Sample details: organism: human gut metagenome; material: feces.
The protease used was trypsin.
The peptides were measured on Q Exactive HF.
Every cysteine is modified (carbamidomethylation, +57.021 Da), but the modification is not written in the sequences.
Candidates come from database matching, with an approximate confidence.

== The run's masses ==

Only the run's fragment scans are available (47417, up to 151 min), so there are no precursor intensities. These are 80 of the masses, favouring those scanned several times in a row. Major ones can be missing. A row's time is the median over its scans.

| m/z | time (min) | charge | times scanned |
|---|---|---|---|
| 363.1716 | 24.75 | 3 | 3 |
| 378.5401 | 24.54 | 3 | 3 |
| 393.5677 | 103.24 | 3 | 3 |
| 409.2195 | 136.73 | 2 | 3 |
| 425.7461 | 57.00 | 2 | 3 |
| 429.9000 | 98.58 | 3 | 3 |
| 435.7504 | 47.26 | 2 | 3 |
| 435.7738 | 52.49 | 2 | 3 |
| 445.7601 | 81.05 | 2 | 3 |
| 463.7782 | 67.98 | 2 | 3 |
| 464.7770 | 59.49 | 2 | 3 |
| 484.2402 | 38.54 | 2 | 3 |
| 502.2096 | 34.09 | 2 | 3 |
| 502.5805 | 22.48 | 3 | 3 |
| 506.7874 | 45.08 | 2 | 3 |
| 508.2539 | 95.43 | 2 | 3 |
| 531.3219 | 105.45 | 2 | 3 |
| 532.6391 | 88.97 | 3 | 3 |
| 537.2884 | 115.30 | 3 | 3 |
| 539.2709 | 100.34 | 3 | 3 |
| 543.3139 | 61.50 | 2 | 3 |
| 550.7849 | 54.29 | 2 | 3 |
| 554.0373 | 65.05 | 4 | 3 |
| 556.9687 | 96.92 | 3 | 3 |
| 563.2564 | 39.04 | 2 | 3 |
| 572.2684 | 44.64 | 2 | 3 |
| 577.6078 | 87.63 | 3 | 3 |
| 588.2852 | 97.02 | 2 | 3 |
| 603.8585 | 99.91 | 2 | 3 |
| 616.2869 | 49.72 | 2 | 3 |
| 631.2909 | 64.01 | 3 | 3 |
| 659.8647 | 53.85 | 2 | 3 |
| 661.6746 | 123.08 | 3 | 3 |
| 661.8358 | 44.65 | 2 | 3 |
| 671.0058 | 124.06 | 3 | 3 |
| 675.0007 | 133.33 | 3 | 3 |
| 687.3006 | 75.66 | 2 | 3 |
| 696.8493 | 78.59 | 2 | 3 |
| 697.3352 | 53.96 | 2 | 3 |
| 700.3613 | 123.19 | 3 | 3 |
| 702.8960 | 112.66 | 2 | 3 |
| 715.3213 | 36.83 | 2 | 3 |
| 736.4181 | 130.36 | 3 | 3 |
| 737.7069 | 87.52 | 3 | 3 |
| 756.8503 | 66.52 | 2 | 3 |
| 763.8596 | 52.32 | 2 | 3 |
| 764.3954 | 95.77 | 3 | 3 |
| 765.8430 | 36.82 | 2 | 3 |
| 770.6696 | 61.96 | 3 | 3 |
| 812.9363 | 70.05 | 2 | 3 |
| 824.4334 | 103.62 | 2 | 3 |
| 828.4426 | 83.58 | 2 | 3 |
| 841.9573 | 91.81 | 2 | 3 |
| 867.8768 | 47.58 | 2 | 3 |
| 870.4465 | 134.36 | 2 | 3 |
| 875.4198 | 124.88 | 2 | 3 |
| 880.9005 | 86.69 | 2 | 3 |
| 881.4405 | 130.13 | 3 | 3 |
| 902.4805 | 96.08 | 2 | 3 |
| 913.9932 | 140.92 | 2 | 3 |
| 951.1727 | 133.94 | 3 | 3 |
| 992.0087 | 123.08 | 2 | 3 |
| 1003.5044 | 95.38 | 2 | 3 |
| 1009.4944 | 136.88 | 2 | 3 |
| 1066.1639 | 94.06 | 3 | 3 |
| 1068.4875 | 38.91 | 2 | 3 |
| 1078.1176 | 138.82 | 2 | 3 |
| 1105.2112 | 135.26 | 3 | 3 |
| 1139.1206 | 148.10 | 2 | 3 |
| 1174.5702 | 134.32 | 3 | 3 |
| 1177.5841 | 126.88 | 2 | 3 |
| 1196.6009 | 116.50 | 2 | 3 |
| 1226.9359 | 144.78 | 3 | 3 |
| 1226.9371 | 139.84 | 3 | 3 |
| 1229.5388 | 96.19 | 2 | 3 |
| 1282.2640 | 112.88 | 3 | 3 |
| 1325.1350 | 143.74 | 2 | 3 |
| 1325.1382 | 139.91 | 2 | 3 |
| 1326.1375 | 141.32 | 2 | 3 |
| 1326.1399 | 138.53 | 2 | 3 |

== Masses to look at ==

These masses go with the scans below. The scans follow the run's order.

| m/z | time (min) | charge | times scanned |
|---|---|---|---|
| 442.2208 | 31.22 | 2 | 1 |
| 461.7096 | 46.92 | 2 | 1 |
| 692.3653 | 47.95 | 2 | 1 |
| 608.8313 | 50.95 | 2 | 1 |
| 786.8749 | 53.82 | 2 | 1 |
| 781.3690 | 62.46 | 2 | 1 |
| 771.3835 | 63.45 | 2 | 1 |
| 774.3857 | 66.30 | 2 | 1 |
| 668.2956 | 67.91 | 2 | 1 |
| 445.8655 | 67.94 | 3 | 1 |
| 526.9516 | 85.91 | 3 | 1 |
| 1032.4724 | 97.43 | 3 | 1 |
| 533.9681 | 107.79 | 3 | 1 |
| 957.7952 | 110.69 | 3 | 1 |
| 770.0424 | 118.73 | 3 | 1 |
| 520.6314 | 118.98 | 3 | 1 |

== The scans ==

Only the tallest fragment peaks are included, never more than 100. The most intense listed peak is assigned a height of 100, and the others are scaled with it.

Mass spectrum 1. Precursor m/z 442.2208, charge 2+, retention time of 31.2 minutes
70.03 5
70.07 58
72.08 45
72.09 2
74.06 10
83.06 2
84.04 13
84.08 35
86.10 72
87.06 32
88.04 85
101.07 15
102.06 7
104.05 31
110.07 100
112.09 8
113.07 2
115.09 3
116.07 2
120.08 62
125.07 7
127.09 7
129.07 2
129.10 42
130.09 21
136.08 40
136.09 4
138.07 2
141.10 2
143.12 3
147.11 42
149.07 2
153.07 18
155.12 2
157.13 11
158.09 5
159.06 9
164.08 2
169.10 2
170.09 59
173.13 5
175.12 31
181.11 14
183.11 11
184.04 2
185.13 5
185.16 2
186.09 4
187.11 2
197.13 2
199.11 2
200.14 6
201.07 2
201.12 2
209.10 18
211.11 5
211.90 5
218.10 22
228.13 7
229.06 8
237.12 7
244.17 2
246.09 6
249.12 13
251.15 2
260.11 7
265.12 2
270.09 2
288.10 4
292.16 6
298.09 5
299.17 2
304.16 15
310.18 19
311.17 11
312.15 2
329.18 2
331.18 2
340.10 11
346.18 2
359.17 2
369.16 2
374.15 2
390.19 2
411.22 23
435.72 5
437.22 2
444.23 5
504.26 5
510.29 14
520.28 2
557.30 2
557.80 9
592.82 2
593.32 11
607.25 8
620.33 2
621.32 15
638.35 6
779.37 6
Peaks accounted for: 147.11 y1, 310.18 y2, 411.22 y3, 510.29 y4, 638.35 y5, 246.09 b2, 374.15 b3, 129.10 y1-H2O, 130.09 y1-NH3, 292.16 y2-H2O, 620.33 y5-H2O, 621.32 y5-NH3, 229.06 b2-NH3, 87.06 a1, 218.10 a2, 311.17 int(QVT-H2O), 329.18 int(QVT), 359.17 int(MQV), 72.08 imm. V, 74.06 imm. T, 84.04 imm. Q-NH3, 84.08 imm. K-NH3, 101.07 imm. Q, 104.05 imm. M, 136.08 imm. Y
Best hit: NMQVTYK 0.98

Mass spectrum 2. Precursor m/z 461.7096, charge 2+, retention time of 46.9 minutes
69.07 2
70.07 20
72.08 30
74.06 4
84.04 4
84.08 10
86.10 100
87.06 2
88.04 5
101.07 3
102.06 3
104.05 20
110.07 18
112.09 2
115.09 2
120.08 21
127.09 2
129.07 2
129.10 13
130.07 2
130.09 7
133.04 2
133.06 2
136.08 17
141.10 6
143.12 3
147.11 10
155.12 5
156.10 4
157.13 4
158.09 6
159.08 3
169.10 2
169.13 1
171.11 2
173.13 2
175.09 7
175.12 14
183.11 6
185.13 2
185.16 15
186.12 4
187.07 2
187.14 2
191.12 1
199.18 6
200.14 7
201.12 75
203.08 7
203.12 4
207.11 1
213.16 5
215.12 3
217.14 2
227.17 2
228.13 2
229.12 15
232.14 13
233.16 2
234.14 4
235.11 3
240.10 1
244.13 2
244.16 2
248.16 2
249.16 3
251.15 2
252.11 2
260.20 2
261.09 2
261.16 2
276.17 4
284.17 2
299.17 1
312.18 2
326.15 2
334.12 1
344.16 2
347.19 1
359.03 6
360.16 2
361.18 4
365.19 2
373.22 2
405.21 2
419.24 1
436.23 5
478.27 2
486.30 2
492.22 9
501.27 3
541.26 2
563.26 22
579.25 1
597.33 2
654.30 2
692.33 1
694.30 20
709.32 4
Peaks accounted for: 175.12 y1, 232.14 y2, 361.18 y3, 492.22 y4, 563.26 y5, 694.30 y6, 229.12 b2, 360.16 b3, 158.09 y1-NH3, 215.12 y2-NH3, 344.16 y3-NH3, 88.04 a1, 201.12 a2, 159.08 int(EG-CO), 175.09 int(MA-CO), 187.07 int(EG), 203.08 int(MA), 261.09 int(ME), 334.12 int(MAM), 84.04 imm. E-H2O, 86.10 imm. L/I, 102.06 imm. E, 104.05 imm. M, 112.09 imm. R-NH3
Best hit: DIMAMEGR 0.90

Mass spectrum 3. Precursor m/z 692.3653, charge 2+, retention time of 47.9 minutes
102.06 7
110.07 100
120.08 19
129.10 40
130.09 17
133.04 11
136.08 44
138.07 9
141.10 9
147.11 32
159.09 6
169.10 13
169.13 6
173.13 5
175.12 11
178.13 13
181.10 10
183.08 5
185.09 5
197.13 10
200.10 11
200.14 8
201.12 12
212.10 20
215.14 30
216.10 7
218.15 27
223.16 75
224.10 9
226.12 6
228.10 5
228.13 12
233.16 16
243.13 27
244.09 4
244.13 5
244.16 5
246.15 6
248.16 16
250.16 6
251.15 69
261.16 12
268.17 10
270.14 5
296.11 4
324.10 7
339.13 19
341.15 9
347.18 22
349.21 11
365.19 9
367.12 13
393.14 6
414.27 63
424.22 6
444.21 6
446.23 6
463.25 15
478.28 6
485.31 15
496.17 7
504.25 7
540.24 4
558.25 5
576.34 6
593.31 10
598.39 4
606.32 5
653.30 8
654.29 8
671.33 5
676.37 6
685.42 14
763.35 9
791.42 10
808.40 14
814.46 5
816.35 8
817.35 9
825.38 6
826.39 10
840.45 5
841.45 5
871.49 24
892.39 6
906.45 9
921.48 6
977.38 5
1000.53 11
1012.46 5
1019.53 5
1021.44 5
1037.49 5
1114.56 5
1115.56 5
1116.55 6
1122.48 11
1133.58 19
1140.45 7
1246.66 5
Peaks accounted for: 147.11 y1, 248.16 y2, 349.21 y3, 463.25 y4, 576.34 y5, 791.42 y7, 906.45 y8, 1019.53 y9, 1133.58 y10, 1246.66 y11, 251.15 b2, 365.19 b3, 478.28 b4, 593.31 b5, 808.40 b7, 921.48 b8, 129.10 y1-H2O, 130.09 y1-NH3, 446.23 y4-NH3, 1115.56 y10-H2O, 1116.55 y10-NH3, 347.18 b3-H2O, 223.16 a2, 444.21 int(NIDT), 110.07 imm. H
Best hit: HINIDTNINTTK 0.50; alternatively HLNIDTNINTTK 0.50
I/L variants: identical fragment masses.

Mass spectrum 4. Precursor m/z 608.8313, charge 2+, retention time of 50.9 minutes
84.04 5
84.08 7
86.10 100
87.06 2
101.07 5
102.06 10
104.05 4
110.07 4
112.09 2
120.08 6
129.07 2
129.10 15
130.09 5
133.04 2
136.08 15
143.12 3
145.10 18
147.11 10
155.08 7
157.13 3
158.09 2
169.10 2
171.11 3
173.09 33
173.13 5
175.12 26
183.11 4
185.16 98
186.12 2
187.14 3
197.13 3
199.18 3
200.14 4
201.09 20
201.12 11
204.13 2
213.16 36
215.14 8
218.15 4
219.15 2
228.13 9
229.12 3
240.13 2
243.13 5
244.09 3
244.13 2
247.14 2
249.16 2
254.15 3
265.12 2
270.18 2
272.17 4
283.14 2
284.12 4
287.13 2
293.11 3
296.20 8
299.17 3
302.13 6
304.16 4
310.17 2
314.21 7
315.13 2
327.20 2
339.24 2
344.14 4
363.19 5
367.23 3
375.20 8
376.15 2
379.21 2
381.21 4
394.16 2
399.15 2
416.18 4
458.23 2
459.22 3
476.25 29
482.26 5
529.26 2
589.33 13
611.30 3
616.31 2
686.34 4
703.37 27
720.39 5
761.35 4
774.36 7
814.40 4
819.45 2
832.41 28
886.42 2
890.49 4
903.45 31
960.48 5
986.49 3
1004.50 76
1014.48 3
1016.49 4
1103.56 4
Peaks accounted for: 175.12 y1, 304.16 y2, 375.20 y3, 476.25 y4, 589.33 y5, 703.37 y6, 832.41 y7, 903.45 y8, 1004.50 y9, 1103.56 y10, 213.16 b2, 314.21 b3, 158.09 y1-NH3, 287.13 y2-NH3, 459.22 y4-NH3, 686.34 y6-NH3, 814.40 y7-H2O, 986.49 y9-H2O, 296.20 b3-H2O, 367.23 b4-H2O, 611.30 b6-NH3, 185.16 a2, 145.10 int(TA-CO), 155.08 int(TA-H2O), 173.09 int(TA), 173.13 int(VT-CO), 183.11 int(VT-H2O), 187.14 int(IT-CO), 197.13 int(IT-H2O), 200.14 int(NI-CO), 201.09 int(AE), 201.12 int(VT), 215.14 int(IT), 228.13 int(NI), 244.09 int(EN), 284.12 int(TAE-H2O), 302.13 int(TAE), 315.13 int(AEN), 416.18 int(TAEN), 458.23 int(ENIT), 84.04 imm. E-H2O, 86.10 imm. L/I, 87.06 imm. N, 102.06 imm. E, 112.09 imm. R-NH3
Best hit: LVTAENITAER 0.99

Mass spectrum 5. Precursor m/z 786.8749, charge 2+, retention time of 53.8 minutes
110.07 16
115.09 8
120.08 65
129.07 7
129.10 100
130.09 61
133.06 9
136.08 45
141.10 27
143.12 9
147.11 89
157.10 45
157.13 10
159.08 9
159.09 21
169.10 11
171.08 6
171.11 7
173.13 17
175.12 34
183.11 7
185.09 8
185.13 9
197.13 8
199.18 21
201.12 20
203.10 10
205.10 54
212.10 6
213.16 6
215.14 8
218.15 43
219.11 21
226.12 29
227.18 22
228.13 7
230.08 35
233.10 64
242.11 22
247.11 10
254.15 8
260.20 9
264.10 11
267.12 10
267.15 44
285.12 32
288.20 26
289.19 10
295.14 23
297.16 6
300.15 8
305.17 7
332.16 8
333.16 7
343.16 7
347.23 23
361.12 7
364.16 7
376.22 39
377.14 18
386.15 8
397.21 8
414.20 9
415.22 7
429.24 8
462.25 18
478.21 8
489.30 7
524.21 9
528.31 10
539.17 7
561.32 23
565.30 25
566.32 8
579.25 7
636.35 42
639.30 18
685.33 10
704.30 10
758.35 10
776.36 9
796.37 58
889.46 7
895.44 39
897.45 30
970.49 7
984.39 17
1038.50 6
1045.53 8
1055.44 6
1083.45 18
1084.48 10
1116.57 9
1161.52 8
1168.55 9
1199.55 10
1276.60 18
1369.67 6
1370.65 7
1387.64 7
Peaks accounted for: 147.11 y1, 639.30 y5, 776.36 y6, 1045.53 y9, 1116.57 y10, 1276.60 y11, 169.10 b2, 297.16 b3, 129.10 y1-H2O, 130.09 y1-NH3, 758.35 y6-H2O, 970.49 y8-H2O, 1387.64 y12-NH3, 141.10 a2, 110.07 imm. H, 120.08 imm. F
Best hit: APQCAGVIHTDFEK 0.75

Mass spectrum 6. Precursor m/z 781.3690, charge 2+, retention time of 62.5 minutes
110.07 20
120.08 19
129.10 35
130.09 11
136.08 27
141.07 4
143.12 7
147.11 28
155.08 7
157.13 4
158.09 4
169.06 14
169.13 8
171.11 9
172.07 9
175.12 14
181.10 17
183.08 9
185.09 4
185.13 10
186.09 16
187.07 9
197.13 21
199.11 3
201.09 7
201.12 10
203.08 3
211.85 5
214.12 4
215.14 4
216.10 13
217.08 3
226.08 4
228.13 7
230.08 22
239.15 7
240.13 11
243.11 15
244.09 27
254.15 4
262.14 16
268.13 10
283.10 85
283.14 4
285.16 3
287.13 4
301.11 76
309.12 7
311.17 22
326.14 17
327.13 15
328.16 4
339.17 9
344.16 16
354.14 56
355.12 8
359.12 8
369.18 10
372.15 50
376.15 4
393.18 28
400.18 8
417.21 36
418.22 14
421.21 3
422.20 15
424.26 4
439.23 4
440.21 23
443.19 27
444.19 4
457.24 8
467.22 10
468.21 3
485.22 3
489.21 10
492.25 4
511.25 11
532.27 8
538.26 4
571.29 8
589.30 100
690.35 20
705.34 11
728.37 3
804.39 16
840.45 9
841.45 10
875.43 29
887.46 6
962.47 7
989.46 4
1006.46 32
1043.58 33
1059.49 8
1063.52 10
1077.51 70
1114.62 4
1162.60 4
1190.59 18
Peaks accounted for: 147.11 y1, 262.14 y2, 393.18 y3, 492.25 y4, 589.30 y5, 690.35 y6, 804.39 y7, 875.43 y8, 1006.46 y9, 1077.51 y10, 1190.59 y11, 187.07 b2, 301.11 b3, 372.15 b4, 129.10 y1-H2O, 130.09 y1-NH3, 571.29 y5-H2O, 1059.49 y10-H2O, 169.06 b2-H2O, 283.10 b3-H2O, 354.14 b4-H2O, 355.12 b4-NH3, 467.22 b5-H2O, 468.21 b5-NH3, 538.26 b6-H2O, 344.16 a4, 157.13 int(AI-CO), 158.09 int(NA-CO), 169.13 int(PV-CO), 171.11 int(TP-CO), 172.07 int(GN), 181.10 int(TP-H2O), 185.13 int(AI), 186.09 int(NA), 197.13 int(PV), 199.11 int(TP), 203.08 int(AM), 216.10 int(NT), 243.11 int(GNA), 287.13 int(ANT), 443.19 int(PVMD)
Best hit: EGNAIAMANTPVMDK 0.99

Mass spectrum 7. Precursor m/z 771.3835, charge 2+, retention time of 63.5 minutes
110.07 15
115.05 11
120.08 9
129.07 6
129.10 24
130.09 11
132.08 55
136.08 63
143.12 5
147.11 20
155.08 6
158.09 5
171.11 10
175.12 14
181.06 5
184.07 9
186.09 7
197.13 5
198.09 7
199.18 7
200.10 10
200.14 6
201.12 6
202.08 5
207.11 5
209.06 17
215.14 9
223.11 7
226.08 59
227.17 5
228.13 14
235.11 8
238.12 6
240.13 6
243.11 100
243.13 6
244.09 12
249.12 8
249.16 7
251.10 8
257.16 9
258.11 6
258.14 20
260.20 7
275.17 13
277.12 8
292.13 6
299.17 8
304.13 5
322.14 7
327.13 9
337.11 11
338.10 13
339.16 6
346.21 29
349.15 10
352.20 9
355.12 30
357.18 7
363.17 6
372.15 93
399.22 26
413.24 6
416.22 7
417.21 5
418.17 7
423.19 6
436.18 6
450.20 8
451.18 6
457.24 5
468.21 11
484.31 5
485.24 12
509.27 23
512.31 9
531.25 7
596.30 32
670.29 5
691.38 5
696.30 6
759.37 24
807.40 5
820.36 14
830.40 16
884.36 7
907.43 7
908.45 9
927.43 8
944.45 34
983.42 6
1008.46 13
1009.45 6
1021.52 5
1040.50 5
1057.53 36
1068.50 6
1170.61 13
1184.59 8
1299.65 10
Peaks accounted for: 147.11 y1, 275.17 y2, 346.21 y3, 509.27 y4, 596.30 y5, 759.37 y6, 830.40 y7, 944.45 y8, 1057.53 y9, 1170.61 y10, 1299.65 y11, 243.11 b2, 372.15 b3, 485.24 b4, 129.10 y1-H2O, 130.09 y1-NH3, 257.16 y2-H2O, 258.14 y2-NH3, 927.43 y8-NH3, 1040.50 y9-NH3, 226.08 b2-NH3, 355.12 b3-NH3, 468.21 b4-NH3, 457.24 a4, 158.09 int(NA-CO), 186.09 int(NA), 199.18 int(II-CO), 200.10 int(AQ), 200.14 int(IN-CO), 207.11 int(AY-CO), 223.11 int(YS-CO), 227.17 int(II), 228.13 int(IN), 235.11 int(AY), 243.13 int(EI), 251.10 int(YS), 258.11 int(QE), 299.17 int(INA), 304.13 int(AYS-H2O), 322.14 int(AYS), 349.15 int(NAY), 363.17 int(YAQ), 436.18 int(NAYS), 450.20 int(SYAQ), 136.08 imm. Y
Best hit: NQEIINAYSYAQK 0.99
Probably mixed in: TLHPDNMAAGPASYGMTDTM[Oxidation]GR, charge 3, m/z 770.67; its peaks: 175.12 y1, 215.14 b2, 352.20 b3, 696.30 y6, 884.36 y8, 1008.46 b10

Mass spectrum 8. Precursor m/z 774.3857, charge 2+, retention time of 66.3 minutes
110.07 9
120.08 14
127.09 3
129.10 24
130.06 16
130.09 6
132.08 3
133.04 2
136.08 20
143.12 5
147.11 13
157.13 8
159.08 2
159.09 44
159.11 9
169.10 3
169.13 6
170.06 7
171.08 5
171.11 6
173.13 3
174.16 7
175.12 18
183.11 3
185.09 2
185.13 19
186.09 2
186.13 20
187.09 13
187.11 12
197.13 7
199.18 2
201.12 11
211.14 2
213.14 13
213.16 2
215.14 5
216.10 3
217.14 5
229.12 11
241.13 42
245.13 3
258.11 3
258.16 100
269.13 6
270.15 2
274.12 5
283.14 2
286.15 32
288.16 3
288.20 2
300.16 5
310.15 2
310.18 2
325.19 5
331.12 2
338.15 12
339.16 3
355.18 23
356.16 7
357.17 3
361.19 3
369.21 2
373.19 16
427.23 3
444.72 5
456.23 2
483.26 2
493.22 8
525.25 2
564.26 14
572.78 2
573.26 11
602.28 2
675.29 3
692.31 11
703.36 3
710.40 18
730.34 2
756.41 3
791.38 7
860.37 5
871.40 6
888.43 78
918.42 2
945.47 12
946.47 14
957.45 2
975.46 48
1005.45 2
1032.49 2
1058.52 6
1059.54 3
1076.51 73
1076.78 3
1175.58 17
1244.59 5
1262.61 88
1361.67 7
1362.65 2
Peaks accounted for: 175.12 y1, 493.22 y4, 564.26 y5, 692.31 y6, 791.38 y7, 888.43 y8, 444.72 y8(2+), 975.46 y9, 1076.51 y10, 1175.58 y11, 1262.61 y12, 1361.67 y13, 286.15 b2, 373.19 b3, 675.29 y6-NH3, 871.40 y8-NH3, 957.45 y9-H2O, 1244.59 y12-H2O, 355.18 b3-H2O, 258.16 a2, 159.08 int(AS), 159.11 int(VS-CO), 169.10 int(VS-H2O), 169.13 int(PV-CO), 173.13 int(VT-CO), 183.11 int(VT-H2O), 185.09 int(SP), 187.11 int(VS), 197.13 int(PV), 201.12 int(VT), 325.19 int(PVQ), 133.04 imm. C(cam), 159.09 imm. W
Best hit: WVSVTSPVQASACR 0.99

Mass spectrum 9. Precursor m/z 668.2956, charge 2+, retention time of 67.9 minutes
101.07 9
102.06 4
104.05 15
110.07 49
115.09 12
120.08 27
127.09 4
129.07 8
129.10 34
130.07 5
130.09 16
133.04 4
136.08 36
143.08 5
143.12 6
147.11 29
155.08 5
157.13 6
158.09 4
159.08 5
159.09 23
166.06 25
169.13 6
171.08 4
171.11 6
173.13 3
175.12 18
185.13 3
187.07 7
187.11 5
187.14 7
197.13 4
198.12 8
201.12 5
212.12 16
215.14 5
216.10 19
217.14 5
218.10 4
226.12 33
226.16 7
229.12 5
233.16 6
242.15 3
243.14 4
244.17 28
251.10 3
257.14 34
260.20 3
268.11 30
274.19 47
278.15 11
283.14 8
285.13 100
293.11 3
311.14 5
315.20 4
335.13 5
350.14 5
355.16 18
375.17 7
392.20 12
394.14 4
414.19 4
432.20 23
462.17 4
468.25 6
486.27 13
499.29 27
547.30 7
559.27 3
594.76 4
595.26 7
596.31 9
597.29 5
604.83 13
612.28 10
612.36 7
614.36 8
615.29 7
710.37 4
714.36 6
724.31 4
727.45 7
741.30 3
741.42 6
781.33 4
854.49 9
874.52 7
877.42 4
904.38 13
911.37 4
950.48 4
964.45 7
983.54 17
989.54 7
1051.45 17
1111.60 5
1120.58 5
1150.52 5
Peaks accounted for: 147.11 y1, 278.15 y2, 392.20 y3, 612.28 y5, 904.38 y7, 1051.45 y8, 594.76 y9(2+), 285.13 b2, 432.20 b3, 595.26 b4, 724.31 b5, 781.33 b6, 129.10 y1-H2O, 130.09 y1-NH3, 375.17 y3-NH3, 414.19 b3-H2O, 257.14 a2, 335.13 int(GYN), 350.14 int(YEG), 102.06 imm. E, 104.05 imm. M, 110.07 imm. H, 120.08 imm. F, 136.08 imm. Y
Best hit: FHFYEGYNMK 0.99

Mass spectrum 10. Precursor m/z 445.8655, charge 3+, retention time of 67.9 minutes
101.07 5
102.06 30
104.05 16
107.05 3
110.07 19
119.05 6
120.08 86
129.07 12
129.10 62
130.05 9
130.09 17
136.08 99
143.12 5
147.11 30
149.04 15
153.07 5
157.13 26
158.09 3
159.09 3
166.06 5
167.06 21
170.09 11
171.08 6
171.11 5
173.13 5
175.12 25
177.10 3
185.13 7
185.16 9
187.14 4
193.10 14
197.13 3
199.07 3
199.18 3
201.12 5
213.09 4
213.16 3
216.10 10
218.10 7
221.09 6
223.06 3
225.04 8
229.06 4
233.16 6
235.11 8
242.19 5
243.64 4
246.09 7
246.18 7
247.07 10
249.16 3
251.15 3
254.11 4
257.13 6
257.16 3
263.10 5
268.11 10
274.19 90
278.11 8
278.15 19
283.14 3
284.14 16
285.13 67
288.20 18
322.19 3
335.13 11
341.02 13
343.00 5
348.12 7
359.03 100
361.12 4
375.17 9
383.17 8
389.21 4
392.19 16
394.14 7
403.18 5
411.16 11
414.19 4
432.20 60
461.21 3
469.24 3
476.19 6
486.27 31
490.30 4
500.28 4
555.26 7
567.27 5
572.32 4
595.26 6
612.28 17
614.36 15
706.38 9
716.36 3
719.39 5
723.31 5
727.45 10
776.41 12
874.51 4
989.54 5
Same neutral mass as scan 9, in a different charge state and at about the same time. The peaks in common include that scan's b2, b3, b4, y1, y2, y3 and y5.
Peaks accounted for: 147.11 y1, 278.15 y2, 392.19 y3, 555.26 y4, 612.28 y5, 285.13 b2, 432.20 b3, 595.26 b4, 129.10 y1-H2O, 130.09 y1-NH3, 375.17 y3-NH3, 723.31 y6-H2O, 414.19 b3-H2O, 567.27 a4, 335.13 int(GYN), 102.06 imm. E, 104.05 imm. M, 110.07 imm. H, 120.08 imm. F, 136.08 imm. Y
Best hit: FHFYEGYNMK 0.99

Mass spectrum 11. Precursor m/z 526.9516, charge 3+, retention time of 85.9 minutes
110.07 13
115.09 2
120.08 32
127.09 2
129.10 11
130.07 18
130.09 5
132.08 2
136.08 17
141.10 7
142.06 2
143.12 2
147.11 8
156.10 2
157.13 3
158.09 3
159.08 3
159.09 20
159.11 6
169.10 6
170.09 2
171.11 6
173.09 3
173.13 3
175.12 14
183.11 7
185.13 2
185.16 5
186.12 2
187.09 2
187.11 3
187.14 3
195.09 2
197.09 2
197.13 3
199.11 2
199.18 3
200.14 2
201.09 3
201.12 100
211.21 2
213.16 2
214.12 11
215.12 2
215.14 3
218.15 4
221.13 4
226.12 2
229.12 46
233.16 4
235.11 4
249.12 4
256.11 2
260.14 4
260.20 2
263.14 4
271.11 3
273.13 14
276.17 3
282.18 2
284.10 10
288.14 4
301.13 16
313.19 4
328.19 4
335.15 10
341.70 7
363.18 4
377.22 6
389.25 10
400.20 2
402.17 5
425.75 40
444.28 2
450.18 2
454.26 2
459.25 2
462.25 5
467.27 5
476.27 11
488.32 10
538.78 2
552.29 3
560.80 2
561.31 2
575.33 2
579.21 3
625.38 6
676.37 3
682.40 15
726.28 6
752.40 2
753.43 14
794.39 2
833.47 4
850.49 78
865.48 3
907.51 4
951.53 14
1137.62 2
Peaks accounted for: 175.12 y1, 276.17 y2, 389.25 y3, 488.32 y4, 625.38 y5, 313.19 y5(2+), 682.40 y6, 341.70 y6(2+), 753.43 y7, 377.22 y7(2+), 850.49 y8, 425.75 y8(2+), 951.53 y9, 476.27 y9(2+), 1137.62 y10, 229.12 b2, 328.19 b3, 158.09 y1-NH3, 186.12 y3-H2O(2+), 833.47 y8-NH3, 467.27 y9-H2O(2+), 201.12 a2, 141.10 int(PA-CO), 169.10 int(PA), 171.11 int(TP-CO), 185.16 int(LV-CO), 187.14 int(LT-CO), 195.09 int(GH), 197.13 int(LT-H2O), 199.11 int(TP), 213.16 int(LV), 214.12 int(VN), 215.14 int(LT), 226.12 int(PAG), 260.14 int(WT-CO), 273.13 int(NW-CO), 288.14 int(WT), 301.13 int(NW), 363.18 int(PAGH), 400.20 int(VNW), 402.17 int(NWT), 462.25 int(PAGHV), 575.33 int(PAGHVL), 110.07 imm. H, 159.09 imm. W
Best hit: DLVNWTPAGHVLTR 0.99

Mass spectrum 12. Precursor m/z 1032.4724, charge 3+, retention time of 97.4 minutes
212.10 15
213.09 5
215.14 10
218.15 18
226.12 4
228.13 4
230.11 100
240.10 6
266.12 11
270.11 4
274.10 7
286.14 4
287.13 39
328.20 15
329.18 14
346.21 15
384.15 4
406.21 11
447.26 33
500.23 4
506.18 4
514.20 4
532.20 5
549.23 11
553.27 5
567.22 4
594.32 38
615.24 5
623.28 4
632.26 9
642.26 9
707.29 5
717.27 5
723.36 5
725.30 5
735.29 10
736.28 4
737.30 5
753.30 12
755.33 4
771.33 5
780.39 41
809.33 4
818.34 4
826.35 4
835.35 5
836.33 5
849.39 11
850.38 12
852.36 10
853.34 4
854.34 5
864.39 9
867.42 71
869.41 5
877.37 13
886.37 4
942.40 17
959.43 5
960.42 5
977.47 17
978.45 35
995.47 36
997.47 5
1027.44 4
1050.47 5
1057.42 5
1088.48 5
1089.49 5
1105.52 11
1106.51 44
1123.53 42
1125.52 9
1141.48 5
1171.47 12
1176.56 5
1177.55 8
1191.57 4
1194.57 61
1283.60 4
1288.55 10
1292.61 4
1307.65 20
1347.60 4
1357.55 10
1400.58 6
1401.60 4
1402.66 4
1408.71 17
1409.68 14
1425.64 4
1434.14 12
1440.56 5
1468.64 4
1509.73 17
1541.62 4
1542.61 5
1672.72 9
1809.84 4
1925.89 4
Peaks accounted for: 218.15 y2, 346.21 y3, 447.26 y4, 594.32 y5, 723.36 y6, 780.39 y7, 867.42 y8, 995.47 y9, 1123.53 y10, 1194.57 y11, 1307.65 y12, 1408.71 y13, 1509.73 y14, 230.11 b2, 287.13 b3, 549.23 b5, 735.29 b7, 1400.58 b13, 328.20 y3-H2O, 329.18 y3-NH3, 850.38 y8-NH3, 977.47 y9-H2O, 978.45 y9-NH3, 1105.52 y10-H2O, 1106.51 y10-NH3, 553.27 y10-H2O(2+), 1176.56 y11-H2O, 1177.55 y11-NH3, 212.10 b2-H2O, 213.09 b2-NH3, 270.11 b3-NH3, 532.20 b5-NH3, 717.27 b7-H2O, 835.35 b15-H2O(2+), 886.37 b16-NH3(2+), 707.29 a7, 215.14 int(TL), 286.14 int(DAV)
Best hit: TQGFDDAVEAHDNWTTLAQQSGEFTQAK 0.99

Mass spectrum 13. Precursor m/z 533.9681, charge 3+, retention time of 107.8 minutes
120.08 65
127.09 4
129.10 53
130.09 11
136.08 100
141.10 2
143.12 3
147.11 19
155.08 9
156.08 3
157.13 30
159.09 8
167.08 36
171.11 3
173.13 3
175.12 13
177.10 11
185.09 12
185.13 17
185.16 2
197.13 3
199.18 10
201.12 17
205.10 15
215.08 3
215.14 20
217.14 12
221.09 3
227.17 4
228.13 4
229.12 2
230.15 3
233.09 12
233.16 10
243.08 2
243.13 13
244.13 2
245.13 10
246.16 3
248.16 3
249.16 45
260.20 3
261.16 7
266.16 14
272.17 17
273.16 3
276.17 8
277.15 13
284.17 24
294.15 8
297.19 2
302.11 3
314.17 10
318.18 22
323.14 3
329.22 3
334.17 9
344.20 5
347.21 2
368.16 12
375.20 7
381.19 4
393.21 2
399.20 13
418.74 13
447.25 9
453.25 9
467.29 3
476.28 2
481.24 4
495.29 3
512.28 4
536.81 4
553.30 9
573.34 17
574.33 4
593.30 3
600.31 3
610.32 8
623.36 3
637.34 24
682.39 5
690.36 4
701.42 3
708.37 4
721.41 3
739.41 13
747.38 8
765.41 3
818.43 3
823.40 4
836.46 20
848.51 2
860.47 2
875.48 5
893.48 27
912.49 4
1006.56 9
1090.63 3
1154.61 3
Peaks accounted for: none
Best hit: unknown

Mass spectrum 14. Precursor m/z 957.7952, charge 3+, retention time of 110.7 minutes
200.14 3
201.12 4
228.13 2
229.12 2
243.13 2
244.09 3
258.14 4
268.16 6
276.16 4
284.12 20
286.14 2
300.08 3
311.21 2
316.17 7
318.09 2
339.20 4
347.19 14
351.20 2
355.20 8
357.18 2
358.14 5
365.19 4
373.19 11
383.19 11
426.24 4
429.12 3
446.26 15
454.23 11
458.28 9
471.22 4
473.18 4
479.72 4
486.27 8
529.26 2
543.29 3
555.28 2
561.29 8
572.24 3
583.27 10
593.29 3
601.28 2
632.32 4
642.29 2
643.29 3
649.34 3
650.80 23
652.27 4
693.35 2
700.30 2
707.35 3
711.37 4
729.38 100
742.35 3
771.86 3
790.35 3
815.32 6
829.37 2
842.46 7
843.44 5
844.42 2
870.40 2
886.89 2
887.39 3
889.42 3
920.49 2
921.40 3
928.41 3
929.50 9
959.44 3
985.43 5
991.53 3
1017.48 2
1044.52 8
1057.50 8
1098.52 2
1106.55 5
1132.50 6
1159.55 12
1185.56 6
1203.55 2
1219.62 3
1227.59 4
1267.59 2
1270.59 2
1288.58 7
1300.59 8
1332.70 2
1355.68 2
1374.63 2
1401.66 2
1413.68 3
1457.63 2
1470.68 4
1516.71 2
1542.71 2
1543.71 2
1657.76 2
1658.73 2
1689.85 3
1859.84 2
Peaks accounted for: 276.16 y2, 347.19 y3, 446.26 y4, 561.29 y5, 632.32 y6, 729.38 y7, 365.19 y7(2+), 842.46 y8, 929.50 y9, 1044.52 y10, 1159.55 y11, 1288.58 y12, 1401.66 y13, 1516.71 y14, 268.16 b3, 339.20 b4, 486.27 b5, 543.29 b6, 1355.68 b13, 1470.68 b14, 258.14 y2-H2O, 711.37 y7-H2O, 1270.59 y12-H2O, 921.40 y17-NH3(2+), 311.21 a4, 458.28 a5, 200.14 int(VQ-CO), 201.12 int(SI), 228.13 int(VQ), 229.12 int(DL), 243.13 int(LE), 244.09 int(QD), 284.12 int(PAD), 286.14 int(ADV), 300.08 int(DDS-H2O), 316.17 int(PAF), 318.09 int(DDS), 357.18 int(QDL), 373.19 int(PAFG), 383.19 int(PADV), 454.23 int(PADVA), 473.18 int(YGHD), 583.27 int(PADVAE)
Best hit: GLPAFGIYGHDVQDLEDDSIPADVAEK 0.99

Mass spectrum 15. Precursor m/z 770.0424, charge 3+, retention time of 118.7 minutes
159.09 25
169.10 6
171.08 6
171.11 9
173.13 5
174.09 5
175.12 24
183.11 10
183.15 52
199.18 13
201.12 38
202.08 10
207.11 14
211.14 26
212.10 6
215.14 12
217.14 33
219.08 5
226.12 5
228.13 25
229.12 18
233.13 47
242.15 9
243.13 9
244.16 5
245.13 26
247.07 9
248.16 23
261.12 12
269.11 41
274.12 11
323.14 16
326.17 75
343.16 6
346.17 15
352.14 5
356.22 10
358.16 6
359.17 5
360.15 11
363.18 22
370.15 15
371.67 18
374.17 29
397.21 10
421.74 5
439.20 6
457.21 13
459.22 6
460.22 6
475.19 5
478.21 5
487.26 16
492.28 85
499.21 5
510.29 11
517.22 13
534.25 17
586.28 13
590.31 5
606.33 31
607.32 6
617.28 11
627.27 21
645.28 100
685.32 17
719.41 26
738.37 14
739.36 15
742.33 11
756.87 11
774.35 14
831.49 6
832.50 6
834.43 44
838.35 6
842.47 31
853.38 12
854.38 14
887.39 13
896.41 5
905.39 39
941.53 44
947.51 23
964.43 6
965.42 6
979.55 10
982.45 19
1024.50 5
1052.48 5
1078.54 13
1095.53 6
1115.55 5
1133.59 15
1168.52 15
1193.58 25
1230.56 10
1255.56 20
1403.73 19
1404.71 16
Peaks accounted for: 248.16 y2, 492.28 y4, 606.33 y5, 719.41 y6, 834.43 y7, 947.51 y8, 1078.54 y9, 1193.58 y10, 1403.73 y12, 269.11 b2, 370.15 b3, 517.22 b4, 645.28 b5, 323.14 b5(2+), 742.33 b6, 371.67 b6(2+), 905.39 b7, 1115.55 b9, 1230.56 b10, 352.14 b3-H2O, 499.21 b4-H2O, 627.27 b5-H2O, 887.39 b7-H2O, 617.28 a5, 326.17 int(PID), 343.16 int(DIN), 346.17 int(PFT), 359.17 int(NPF), 457.21 int(PIDM), 460.22 int(NPFT), 475.19 int(DMLD), 586.28 int(PYPID), 685.32 int(PIDMLD)
Best hit: MHTFQPYPIDMLDINPFTK 0.99

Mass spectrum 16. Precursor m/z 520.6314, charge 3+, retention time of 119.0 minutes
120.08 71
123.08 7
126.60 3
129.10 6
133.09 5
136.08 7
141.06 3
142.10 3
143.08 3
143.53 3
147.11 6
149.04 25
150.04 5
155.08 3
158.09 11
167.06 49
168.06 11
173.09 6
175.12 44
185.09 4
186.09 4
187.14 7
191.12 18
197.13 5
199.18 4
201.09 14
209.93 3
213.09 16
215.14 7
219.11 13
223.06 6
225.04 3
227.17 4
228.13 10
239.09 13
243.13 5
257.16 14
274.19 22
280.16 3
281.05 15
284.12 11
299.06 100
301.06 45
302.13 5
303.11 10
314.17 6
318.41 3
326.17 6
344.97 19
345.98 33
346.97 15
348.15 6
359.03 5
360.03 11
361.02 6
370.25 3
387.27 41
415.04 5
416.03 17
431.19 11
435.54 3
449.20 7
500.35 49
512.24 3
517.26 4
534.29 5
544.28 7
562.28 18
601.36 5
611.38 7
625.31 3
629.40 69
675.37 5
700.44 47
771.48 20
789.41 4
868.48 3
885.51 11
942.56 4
Peaks accounted for: 175.12 y1, 274.19 y2, 387.27 y3, 500.35 y4, 629.40 y5, 700.44 y6, 771.48 y7, 885.51 y8, 219.11 b2, 348.15 b3, 449.20 b4, 562.28 b5, 675.37 b6, 789.41 b7, 158.09 y1-NH3, 257.16 y2-NH3, 370.25 y3-NH3, 611.38 y5-H2O, 868.48 y8-NH3, 431.19 b4-H2O, 544.28 b5-H2O, 191.12 a2, 534.29 a5, 143.08 int(AA), 173.09 int(AE-CO), 186.09 int(NA), 187.14 int(TL-CO), 197.13 int(TL-H2O), 199.18 int(LL-CO), 201.09 int(AE), 215.14 int(TL), 227.17 int(LL), 228.13 int(LN), 243.13 int(EL), 284.12 int(AET-H2O), 302.13 int(AET), 314.17 int(AEL), 120.08 imm. F
Best hit: FAETLLNAAELIVR 0.99

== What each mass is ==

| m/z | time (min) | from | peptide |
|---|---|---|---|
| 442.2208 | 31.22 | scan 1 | NMQVTYK |
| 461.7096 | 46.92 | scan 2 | DIMAMEGR |
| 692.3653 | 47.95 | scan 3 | HINIDTNINTTK (I or L uncertain) |
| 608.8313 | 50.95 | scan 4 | LVTAENITAER |
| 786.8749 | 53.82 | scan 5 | APQCAGVIHTDFEK (uncertain) |
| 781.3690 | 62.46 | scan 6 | EGNAIAMANTPVMDK |
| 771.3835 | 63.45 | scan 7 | NQEIINAYSYAQK |
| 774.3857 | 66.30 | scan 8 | WVSVTSPVQASACR |
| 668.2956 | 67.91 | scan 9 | FHFYEGYNMK |
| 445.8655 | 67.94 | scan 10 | FHFYEGYNMK |
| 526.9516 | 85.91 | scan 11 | DLVNWTPAGHVLTR |
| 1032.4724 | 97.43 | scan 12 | TQGFDDAVEAHDNWTTLAQQSGEFTQAK |
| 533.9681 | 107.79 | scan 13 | unknown |
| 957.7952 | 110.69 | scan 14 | GLPAFGIYGHDVQDLEDDSIPADVAEK |
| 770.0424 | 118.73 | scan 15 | MHTFQPYPIDMLDINPFTK |
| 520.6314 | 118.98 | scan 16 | FAETLLNAAELIVR |